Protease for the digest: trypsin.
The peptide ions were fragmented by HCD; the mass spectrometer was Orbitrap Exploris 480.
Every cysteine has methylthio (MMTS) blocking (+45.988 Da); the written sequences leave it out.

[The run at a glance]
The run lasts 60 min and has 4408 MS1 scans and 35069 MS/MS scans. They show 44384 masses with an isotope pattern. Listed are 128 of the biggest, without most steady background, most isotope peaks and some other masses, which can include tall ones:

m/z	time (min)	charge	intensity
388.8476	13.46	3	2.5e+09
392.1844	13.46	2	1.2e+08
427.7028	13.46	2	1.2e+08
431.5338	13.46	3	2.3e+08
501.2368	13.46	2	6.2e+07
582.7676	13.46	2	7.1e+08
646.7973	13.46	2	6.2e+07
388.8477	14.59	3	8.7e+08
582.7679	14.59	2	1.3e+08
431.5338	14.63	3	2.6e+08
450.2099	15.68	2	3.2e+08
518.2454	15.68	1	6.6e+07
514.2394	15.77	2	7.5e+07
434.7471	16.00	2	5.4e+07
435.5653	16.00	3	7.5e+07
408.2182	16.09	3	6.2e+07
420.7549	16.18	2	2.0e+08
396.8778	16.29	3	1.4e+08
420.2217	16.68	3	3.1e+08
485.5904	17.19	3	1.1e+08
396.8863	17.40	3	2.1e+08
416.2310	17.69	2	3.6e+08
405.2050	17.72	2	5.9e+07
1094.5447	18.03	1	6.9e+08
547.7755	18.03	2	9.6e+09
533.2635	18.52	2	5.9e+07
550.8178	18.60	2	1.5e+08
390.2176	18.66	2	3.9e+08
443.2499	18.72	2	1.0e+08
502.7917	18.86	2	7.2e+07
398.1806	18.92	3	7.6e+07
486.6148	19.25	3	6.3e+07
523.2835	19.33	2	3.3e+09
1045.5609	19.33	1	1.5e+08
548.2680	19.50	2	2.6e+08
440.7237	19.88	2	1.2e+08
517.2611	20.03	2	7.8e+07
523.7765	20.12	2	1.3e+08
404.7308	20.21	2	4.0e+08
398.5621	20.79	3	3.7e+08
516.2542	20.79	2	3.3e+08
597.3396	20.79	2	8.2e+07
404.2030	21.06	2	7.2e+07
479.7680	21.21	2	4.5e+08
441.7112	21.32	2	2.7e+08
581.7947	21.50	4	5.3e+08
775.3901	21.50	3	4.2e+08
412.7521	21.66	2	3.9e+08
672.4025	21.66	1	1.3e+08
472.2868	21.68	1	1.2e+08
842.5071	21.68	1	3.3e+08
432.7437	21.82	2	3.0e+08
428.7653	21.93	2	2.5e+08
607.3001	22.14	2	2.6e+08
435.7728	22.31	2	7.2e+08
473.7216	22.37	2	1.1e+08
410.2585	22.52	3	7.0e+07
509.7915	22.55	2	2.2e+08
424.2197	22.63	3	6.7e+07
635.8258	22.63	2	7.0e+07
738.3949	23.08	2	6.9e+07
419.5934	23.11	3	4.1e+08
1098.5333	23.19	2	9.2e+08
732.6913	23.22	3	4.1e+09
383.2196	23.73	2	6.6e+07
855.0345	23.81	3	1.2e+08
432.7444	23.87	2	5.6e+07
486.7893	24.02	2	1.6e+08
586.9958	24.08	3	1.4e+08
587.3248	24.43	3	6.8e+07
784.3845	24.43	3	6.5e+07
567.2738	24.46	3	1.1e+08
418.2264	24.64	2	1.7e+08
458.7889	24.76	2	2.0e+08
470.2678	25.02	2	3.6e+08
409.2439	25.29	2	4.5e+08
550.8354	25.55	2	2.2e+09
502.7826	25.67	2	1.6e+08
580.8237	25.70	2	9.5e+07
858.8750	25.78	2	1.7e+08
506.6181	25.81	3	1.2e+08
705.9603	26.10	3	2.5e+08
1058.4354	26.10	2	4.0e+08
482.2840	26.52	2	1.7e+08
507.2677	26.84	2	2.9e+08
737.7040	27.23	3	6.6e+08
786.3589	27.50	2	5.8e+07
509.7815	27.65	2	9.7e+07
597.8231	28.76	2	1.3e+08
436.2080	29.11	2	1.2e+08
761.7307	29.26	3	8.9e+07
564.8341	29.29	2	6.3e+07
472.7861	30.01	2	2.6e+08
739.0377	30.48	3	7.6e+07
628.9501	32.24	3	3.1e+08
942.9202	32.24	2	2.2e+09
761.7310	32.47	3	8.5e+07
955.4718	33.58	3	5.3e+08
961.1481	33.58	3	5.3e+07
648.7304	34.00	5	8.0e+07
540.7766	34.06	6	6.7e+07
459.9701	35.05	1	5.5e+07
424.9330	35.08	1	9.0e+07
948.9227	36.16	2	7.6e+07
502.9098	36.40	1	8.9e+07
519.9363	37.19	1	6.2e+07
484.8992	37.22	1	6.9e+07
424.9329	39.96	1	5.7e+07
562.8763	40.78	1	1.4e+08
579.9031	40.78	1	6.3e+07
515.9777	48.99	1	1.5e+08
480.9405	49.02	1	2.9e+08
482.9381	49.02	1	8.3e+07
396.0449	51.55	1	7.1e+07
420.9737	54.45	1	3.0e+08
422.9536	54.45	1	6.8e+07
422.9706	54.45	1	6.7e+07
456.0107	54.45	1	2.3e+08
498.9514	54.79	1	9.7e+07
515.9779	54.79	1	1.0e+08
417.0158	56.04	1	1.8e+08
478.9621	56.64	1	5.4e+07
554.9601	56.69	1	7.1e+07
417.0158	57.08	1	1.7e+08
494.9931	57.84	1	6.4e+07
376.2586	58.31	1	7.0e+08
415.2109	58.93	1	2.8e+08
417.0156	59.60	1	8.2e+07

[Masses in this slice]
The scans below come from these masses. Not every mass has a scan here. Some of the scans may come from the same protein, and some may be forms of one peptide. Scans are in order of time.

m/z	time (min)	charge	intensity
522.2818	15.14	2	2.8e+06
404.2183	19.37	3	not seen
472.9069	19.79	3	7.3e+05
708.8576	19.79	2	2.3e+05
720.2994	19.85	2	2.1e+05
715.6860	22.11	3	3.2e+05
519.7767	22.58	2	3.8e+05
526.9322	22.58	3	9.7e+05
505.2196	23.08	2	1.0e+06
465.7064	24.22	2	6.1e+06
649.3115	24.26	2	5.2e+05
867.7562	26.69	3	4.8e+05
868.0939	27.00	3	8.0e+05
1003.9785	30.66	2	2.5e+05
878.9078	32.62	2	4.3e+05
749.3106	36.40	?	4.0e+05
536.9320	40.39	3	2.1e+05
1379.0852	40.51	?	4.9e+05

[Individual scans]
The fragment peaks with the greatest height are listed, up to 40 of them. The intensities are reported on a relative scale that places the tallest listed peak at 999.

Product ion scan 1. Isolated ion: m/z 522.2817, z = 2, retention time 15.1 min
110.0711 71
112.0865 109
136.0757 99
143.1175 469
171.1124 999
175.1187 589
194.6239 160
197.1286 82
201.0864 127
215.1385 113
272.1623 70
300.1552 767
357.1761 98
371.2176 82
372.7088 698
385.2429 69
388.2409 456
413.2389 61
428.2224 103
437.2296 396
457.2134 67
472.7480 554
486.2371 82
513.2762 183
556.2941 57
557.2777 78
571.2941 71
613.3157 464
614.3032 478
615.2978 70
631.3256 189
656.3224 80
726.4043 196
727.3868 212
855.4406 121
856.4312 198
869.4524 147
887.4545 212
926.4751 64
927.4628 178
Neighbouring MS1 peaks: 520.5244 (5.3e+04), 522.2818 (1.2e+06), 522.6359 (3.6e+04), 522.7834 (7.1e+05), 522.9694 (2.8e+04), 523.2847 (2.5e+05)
Call: VAEIGADGRR
ID confidence: 99%
Labelled peaks: {"175.1187": "y1+", "388.2409": "y3+", "631.3256": "y6+", "372.7088": "y7++", "437.2296": "y8++", "472.7480": "y9++", "171.1124": "b2+", "300.1552": "b3+", "413.2389": "b4+", "656.3224": "b7+", "869.4524": "b9+", "371.2176": "y3-NH3+", "486.2371": "y4-NH3+", "556.2941": "y5-H2O+", "557.2777": "y5-NH3+", "613.3157": "y6-H2O+", "614.3032": "y6-NH3+", "726.4043": "y7-H2O+", "727.3868": "y7-NH3+", "855.4406": "y8-H2O+", "856.4312": "y8-NH3+", "428.2224": "y8-H2O++", "926.4751": "y9-H2O+", "927.4628": "y9-NH3+", "143.1175": "a2+", "272.1623": "a3+", "385.2429": "a4+", "513.2762": "parent-H2O++", "201.0864": "int(AE)", "357.1761": "int(IGAD)", "112.0865": "R-NH3 immonium"}

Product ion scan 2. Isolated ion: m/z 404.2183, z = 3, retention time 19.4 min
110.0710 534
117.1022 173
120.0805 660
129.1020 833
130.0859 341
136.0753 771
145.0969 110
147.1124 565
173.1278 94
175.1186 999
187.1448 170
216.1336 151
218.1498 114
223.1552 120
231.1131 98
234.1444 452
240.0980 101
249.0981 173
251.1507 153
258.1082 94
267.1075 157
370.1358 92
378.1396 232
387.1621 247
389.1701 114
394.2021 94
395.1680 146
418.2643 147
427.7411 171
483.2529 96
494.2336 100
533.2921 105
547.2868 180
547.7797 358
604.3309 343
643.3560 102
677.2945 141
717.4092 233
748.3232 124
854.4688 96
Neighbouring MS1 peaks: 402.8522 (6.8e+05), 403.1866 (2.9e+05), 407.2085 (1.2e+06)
Call: VQEHIADALSK
ID confidence: 99%
Labelled peaks: {"147.1124": "y1+", "234.1444": "y2+", "418.2643": "y4+", "533.2921": "y5+", "604.3309": "y6+", "717.4092": "y7+", "854.4688": "y8+", "427.7411": "y8++", "494.2336": "b4+", "129.1020": "y1-H2O+", "130.0859": "y1-NH3+", "216.1336": "y2-H2O+", "483.2529": "y9-H2O++", "547.2868": "y10-H2O++", "547.7797": "y10-NH3++", "258.1082": "int(ADA)", "395.1680": "int(QEH)", "110.0710": "H immonium"}

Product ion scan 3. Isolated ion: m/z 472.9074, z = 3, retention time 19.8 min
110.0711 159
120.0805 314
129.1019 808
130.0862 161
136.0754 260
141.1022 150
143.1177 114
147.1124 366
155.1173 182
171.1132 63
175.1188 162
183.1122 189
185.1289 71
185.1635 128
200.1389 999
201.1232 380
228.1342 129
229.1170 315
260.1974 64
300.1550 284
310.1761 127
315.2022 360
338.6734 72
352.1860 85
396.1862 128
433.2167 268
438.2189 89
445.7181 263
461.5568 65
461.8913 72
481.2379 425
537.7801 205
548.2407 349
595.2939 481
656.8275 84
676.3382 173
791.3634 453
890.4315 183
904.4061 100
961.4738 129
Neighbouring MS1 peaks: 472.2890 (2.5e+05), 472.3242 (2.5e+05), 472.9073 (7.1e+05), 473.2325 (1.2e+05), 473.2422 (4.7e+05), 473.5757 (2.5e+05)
Call: NIDLAVDKDGNSR
ID confidence: 99%
Labelled peaks: {"175.1188": "y1+", "433.2167": "y4+", "548.2407": "y5+", "676.3382": "y6+", "338.6734": "y6++", "791.3634": "y7+", "396.1862": "y7++", "890.4315": "y8+", "445.7181": "y8++", "961.4738": "y9+", "481.2379": "y9++", "537.7801": "y10++", "595.2939": "y11++", "228.1342": "b2+", "200.1389": "a2+", "143.1177": "int(AV-CO)", "171.1132": "int(AV)", "185.1289": "int(LA)", "201.1232": "int(ID-CO)", "229.1170": "int(ID)", "300.1550": "int(DLA)"}

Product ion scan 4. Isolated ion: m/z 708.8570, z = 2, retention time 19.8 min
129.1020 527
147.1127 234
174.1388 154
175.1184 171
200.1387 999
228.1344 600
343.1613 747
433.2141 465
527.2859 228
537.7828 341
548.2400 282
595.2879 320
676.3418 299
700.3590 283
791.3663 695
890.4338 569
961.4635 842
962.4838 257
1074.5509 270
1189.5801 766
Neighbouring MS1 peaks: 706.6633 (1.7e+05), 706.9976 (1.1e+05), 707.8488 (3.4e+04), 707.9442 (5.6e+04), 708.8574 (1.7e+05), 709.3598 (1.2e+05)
The same neutral mass as scan 3, in a different charge state and at about the same time. Recurring here: scan 3's y4+, y5+, y6+, y7+, y8+, y9+, y10++ and y11++.
Call: NIDLAVDKDGNSR
ID confidence: 99%
Labelled peaks: {"175.1184": "y1+", "433.2141": "y4+", "548.2400": "y5+", "676.3418": "y6+", "791.3663": "y7+", "890.4338": "y8+", "961.4635": "y9+", "1074.5509": "y10+", "537.7828": "y10++", "1189.5801": "y11+", "595.2879": "y11++", "228.1344": "b2+", "343.1613": "b3+", "527.2859": "b5+", "200.1387": "a2+"}

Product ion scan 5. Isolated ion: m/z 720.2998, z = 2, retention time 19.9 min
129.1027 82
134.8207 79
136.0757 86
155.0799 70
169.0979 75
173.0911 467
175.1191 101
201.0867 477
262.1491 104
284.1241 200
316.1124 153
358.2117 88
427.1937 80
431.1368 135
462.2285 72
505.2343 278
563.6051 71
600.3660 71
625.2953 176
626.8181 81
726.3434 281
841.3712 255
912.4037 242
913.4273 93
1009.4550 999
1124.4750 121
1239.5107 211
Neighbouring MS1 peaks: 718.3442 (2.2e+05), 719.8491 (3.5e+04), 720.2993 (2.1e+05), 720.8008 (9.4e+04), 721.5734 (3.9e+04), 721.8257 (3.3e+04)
Call: AEDDPADTYAESR
ID confidence: 99%
Labelled peaks: {"175.1191": "y1+", "262.1491": "y2+", "462.2285": "y4+", "625.2953": "y5+", "726.3434": "y6+", "841.3712": "y7+", "912.4037": "y8+", "1009.4550": "y9+", "505.2343": "y9++", "1124.4750": "y10+", "1239.5107": "y11+", "201.0867": "b2+", "316.1124": "b3+", "431.1368": "b4+", "173.0911": "a2+", "169.0979": "int(PA)", "284.1241": "int(DPA)", "136.0757": "Y immonium"}

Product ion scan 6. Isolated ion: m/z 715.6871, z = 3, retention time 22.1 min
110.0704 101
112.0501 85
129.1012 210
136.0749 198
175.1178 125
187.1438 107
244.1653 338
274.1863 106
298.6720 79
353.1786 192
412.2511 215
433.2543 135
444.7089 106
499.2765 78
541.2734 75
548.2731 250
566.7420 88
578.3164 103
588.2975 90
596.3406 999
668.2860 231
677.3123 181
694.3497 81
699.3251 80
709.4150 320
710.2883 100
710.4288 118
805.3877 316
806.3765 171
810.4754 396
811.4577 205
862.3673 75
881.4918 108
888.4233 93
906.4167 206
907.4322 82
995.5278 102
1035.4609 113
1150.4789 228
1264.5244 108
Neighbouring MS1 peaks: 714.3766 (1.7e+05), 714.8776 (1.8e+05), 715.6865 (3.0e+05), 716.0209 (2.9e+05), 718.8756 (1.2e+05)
Call: RYIDEQTEDNATLPSPAPK
ID confidence: 99%
Labelled peaks: {"244.1653": "y2+", "412.2511": "y4+", "499.2765": "y5+", "596.3406": "y6+", "298.6720": "y6++", "709.4150": "y7+", "810.4754": "y8+", "881.4918": "y9+", "995.5278": "y10+", "433.2543": "b3+", "548.2731": "b4+", "677.3123": "b5+", "805.3877": "b6+", "906.4167": "b7+", "1035.4609": "b8+", "1150.4789": "b9+", "1264.5244": "b10+", "668.2860": "b11++", "129.1012": "y1-H2O+", "578.3164": "y6-H2O+", "888.4233": "b7-H2O+", "444.7089": "b7-H2O++", "566.7420": "b9-H2O++", "710.2883": "b12-NH3++", "907.4322": "b16-NH3++", "353.1786": "int(PSPA)", "136.0749": "Y immonium"}

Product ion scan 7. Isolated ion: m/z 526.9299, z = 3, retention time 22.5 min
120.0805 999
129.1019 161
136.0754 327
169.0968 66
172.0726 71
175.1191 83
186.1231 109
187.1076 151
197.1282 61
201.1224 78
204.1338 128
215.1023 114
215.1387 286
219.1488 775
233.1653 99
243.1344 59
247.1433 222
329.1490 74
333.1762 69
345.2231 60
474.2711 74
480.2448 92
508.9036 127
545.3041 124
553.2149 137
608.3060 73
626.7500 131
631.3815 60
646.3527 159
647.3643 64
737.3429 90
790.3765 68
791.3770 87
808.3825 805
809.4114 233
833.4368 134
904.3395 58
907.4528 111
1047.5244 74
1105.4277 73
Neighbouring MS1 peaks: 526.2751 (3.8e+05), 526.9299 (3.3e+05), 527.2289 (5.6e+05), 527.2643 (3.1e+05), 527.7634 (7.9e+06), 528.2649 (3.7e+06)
Call: NGNFVDVSDADLKGK
ID confidence: 90%
Labelled peaks: {"204.1338": "y2+", "631.3815": "y6+", "833.4368": "y8+", "1047.5244": "y10+", "172.0726": "b2+", "129.1019": "y1-H2O+", "186.1231": "y2-H2O+", "187.1076": "y2-NH3+", "120.0805": "F immonium"}
Probably co-isolated: FVAEQFEGK (2+), giving b2+ 247.1433, y3+ 333.1762, y4+ 480.2448, y5+ 608.3060, y6+ 737.3429, y7+ 808.3825, y8+ 907.4528

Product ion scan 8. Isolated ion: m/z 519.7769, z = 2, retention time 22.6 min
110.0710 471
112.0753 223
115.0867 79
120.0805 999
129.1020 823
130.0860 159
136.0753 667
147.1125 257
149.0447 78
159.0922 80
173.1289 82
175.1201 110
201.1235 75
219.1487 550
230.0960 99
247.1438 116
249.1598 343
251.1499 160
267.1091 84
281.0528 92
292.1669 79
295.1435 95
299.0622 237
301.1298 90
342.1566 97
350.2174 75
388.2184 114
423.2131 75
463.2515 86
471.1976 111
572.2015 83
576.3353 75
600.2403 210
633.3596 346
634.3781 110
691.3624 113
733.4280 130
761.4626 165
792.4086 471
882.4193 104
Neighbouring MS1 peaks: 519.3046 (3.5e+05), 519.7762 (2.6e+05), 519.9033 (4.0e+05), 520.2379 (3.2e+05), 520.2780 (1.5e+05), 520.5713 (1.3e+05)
Call: FVTDLSAASK
ID confidence: 99%
Labelled peaks: {"147.1125": "y1+", "463.2515": "y5+", "576.3353": "y6+", "691.3624": "y7+", "792.4086": "y8+", "247.1438": "b2+", "129.1020": "y1-H2O+", "130.0860": "y1-NH3+", "219.1487": "a2+", "120.0805": "F immonium"}

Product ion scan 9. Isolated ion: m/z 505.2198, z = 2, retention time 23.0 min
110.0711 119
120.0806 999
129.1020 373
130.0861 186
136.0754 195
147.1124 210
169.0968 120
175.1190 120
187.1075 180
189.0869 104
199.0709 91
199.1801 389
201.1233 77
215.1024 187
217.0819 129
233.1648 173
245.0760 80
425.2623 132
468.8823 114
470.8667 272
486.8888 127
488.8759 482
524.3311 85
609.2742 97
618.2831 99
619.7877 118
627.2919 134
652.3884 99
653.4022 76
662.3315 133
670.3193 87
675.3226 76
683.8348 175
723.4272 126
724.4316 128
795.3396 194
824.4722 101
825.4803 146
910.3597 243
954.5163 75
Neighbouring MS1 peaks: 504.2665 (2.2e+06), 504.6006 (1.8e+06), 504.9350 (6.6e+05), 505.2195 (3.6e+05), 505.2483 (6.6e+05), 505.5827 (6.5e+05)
Call: VDADCELAK
ID confidence: 99%
Labelled peaks: {"147.1124": "y1+", "609.2742": "y5+", "795.3396": "y7+", "910.3597": "y8+", "215.1024": "b2+", "129.1020": "y1-H2O+", "130.0861": "y1-NH3+", "201.1233": "y2-NH3+", "187.1075": "a2+"}

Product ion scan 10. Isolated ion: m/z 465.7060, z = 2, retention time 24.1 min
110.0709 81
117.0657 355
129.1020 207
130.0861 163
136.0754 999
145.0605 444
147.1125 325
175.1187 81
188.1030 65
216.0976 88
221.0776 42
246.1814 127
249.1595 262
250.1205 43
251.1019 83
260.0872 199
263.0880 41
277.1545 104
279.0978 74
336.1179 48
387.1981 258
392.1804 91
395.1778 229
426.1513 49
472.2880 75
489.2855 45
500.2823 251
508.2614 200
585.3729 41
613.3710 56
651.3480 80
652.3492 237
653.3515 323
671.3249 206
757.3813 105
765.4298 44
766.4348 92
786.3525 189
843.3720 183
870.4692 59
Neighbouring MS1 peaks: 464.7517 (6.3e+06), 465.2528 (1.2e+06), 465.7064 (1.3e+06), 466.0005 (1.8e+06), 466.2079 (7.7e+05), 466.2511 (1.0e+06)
Call: SGDYLCVK
ID confidence: 99%
Labelled peaks: {"147.1125": "y1+", "246.1814": "y2+", "395.1778": "y3+", "508.2614": "y4+", "671.3249": "y5+", "786.3525": "y6+", "843.3720": "y7+", "145.0605": "b2+", "260.0872": "b3+", "129.1020": "y1-H2O+", "130.0861": "y1-NH3+", "117.0657": "a2+", "249.1595": "int(YL-CO)", "251.1019": "int(DY-CO)", "263.0880": "int(LC)", "277.1545": "int(YL)", "279.0978": "int(DY)", "336.1179": "int(GDY)", "392.1804": "int(DYL)", "426.1513": "int(YLC)", "136.0754": "Y immonium"}
Probably co-isolated: RTEIITNYLSDHSAIK (4+), giving b3+ 387.1981, b4+ 500.2823, y7+ 757.3813, y8+ 870.4692

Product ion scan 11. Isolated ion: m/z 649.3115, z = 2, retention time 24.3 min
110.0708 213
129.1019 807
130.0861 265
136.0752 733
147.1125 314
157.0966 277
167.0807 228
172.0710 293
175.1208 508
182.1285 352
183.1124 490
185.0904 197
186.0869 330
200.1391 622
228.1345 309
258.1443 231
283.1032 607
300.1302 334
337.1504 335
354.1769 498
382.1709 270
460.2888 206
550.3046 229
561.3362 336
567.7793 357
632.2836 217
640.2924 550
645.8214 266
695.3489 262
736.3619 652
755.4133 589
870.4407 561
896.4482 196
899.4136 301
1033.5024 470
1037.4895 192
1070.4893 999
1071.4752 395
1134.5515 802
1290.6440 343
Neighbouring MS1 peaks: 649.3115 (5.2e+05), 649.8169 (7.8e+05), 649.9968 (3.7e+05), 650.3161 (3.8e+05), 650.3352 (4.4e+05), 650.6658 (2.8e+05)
Call: QVGNYGEVFER
ID confidence: 99%
Labelled peaks: {"175.1208": "y1+", "550.3046": "y4+", "736.3619": "y6+", "899.4136": "y7+", "1070.4893": "y9+", "228.1345": "b2+", "382.1709": "b4-NH3+", "200.1391": "a2+", "136.0752": "Y immonium"}

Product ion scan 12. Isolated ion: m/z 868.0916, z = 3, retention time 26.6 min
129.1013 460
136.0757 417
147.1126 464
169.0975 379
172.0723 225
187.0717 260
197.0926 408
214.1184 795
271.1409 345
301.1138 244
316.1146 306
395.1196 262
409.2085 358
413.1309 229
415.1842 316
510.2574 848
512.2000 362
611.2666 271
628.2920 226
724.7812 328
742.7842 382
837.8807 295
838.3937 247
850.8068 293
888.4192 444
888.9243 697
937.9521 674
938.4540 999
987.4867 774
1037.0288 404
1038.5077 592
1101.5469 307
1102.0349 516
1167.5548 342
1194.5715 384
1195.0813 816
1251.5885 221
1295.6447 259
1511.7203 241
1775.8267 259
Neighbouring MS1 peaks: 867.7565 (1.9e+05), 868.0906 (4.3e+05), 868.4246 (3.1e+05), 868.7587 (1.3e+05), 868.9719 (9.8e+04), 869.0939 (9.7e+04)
Call: VNGEEVVVN[+0.9840]YTDKDGEKTITFDK via the M+1 peak
ID confidence: 90%
Labelled peaks: {"147.1126": "y1+", "409.2085": "y3+", "510.2574": "y4+", "1775.8267": "y15+", "888.4192": "y15++", "937.9521": "y16++", "987.4867": "y17++", "1037.0288": "y18++", "1101.5469": "y19++", "1194.5715": "y21++", "1251.5885": "y22++", "214.1184": "b2+", "271.1409": "b3+", "628.2920": "b6+", "129.1013": "y1-H2O+", "197.0926": "b2-NH3+", "512.2000": "b5-NH3+", "611.2666": "b6-NH3+", "172.0723": "int(NG)", "187.0717": "int(GE)", "301.1138": "int(NGE)", "316.1146": "int(GEE)", "415.1842": "int(GEEV)", "136.0757": "Y immonium", "888.9243": "y15++ iso1", "938.4540": "y16++ iso1", "1195.0813": "y21++ iso1"}

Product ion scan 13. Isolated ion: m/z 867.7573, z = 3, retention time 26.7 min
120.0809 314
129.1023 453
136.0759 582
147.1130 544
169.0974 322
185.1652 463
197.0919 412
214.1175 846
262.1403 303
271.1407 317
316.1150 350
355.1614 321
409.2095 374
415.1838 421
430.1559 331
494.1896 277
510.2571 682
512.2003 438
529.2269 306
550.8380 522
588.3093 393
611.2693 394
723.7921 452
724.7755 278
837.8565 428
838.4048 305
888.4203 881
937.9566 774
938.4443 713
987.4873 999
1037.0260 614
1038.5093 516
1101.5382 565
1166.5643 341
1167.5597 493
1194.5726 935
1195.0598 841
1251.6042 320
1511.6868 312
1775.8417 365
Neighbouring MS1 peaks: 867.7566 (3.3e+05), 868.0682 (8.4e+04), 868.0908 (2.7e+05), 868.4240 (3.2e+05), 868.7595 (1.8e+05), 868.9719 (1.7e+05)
Call: VNGEEVVVN[+0.9840]YTDKDGEKTITFDK
ID confidence: 90%
Labelled peaks: {"147.1130": "y1+", "262.1403": "y2+", "409.2095": "y3+", "510.2571": "y4+", "1775.8417": "y15+", "888.4203": "y15++", "937.9566": "y16++", "987.4873": "y17++", "1037.0260": "y18++", "1101.5382": "y19++", "1194.5726": "y21++", "1251.6042": "y22++", "214.1175": "b2+", "271.1407": "b3+", "529.2269": "b5+", "129.1023": "y1-H2O+", "197.0919": "b2-NH3+", "512.2003": "b5-NH3+", "611.2693": "b6-NH3+", "316.1150": "int(GEE)", "415.1838": "int(GEEV)", "430.1559": "int(NGEE)", "120.0809": "F immonium", "136.0759": "Y immonium"}

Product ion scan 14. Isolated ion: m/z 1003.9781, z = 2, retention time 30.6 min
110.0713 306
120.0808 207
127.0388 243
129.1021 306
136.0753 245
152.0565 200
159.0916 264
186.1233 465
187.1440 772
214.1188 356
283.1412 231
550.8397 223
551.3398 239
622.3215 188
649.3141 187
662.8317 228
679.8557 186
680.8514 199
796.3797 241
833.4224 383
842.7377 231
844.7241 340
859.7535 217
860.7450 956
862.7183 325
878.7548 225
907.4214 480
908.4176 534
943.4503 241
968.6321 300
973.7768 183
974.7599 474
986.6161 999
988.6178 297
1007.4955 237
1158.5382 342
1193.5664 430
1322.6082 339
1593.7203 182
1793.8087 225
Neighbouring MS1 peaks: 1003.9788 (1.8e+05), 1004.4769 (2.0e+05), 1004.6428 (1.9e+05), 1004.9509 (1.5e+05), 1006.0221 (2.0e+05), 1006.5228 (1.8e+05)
Call: NVSLDGVEWVSVTDDNTR via the M+1 peak
ID confidence: 50%
Labelled peaks: {"907.4214": "y8+", "214.1188": "b2+", "283.1412": "b3-H2O+", "796.3797": "b8-H2O+", "186.1233": "a2+", "159.0916": "W immonium", "908.4176": "y8+ iso1"}

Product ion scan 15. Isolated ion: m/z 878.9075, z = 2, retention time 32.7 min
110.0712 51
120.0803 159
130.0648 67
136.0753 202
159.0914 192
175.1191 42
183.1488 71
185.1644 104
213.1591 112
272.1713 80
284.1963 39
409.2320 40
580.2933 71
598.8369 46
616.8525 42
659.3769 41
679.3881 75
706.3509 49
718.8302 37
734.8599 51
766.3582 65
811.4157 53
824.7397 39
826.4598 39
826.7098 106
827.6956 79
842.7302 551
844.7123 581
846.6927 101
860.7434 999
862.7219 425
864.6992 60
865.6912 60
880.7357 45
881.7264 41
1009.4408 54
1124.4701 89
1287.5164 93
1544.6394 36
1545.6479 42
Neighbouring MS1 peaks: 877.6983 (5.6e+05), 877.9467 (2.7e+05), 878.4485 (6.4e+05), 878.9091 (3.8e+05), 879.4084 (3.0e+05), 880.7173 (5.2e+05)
Call: VLAWYDNEWGFSNR
ID confidence: 99%
Labelled peaks: {"175.1191": "y1+", "766.3582": "y6+", "1009.4408": "y8+", "1124.4701": "y9+", "1287.5164": "y10+", "1544.6394": "y12+", "213.1591": "b2+", "284.1963": "b3+", "185.1644": "a2+", "120.0803": "F immonium", "136.0753": "Y immonium", "159.0914": "W immonium", "1545.6479": "y12+ iso1"}

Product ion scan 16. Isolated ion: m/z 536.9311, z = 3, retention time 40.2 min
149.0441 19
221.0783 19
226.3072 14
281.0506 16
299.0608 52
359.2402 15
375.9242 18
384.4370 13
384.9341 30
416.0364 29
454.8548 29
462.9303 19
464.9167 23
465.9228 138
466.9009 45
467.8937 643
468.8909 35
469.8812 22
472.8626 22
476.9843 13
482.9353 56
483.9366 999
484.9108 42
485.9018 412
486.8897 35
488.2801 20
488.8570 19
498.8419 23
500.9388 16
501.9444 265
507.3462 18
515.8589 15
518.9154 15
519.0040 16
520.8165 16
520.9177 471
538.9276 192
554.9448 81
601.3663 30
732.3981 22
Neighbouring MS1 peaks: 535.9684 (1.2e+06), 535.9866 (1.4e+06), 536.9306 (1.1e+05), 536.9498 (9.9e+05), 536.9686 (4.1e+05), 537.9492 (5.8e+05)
Call: CVADTLEVMLEALR
ID confidence: 60%
Labelled peaks: {"359.2402": "y3+", "488.2801": "y4+", "601.3663": "y5+", "732.3981": "y6+", "221.0783": "a2+"}

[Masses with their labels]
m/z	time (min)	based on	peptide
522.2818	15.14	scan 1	VAEIGADGRR
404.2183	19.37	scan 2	VQEHIADALSK
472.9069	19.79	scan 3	NIDLAVDKDGNSR
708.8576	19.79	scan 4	NIDLAVDKDGNSR
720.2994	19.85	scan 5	AEDDPADTYAESR
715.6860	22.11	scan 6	RYIDEQTEDNATLPSPAPK
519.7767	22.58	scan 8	FVTDLSAASK
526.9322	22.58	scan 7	NGNFVDVSDADLKGK
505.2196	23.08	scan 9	VDADCELAK
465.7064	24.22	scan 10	SGDYLCVK
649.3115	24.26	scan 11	QVGNYGEVFER
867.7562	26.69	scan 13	VNGEEVVVN[+0.9840]YTDKDGEKTITFDK
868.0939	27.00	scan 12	VNGEEVVVN[+0.9840]YTDKDGEKTITFDK via the M+1 peak
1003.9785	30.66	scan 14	NVSLDGVEWVSVTDDNTR via the M+1 peak (only a guess)
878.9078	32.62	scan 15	VLAWYDNEWGFSNR
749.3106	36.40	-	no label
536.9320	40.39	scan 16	CVADTLEVMLEALR (uncertain)
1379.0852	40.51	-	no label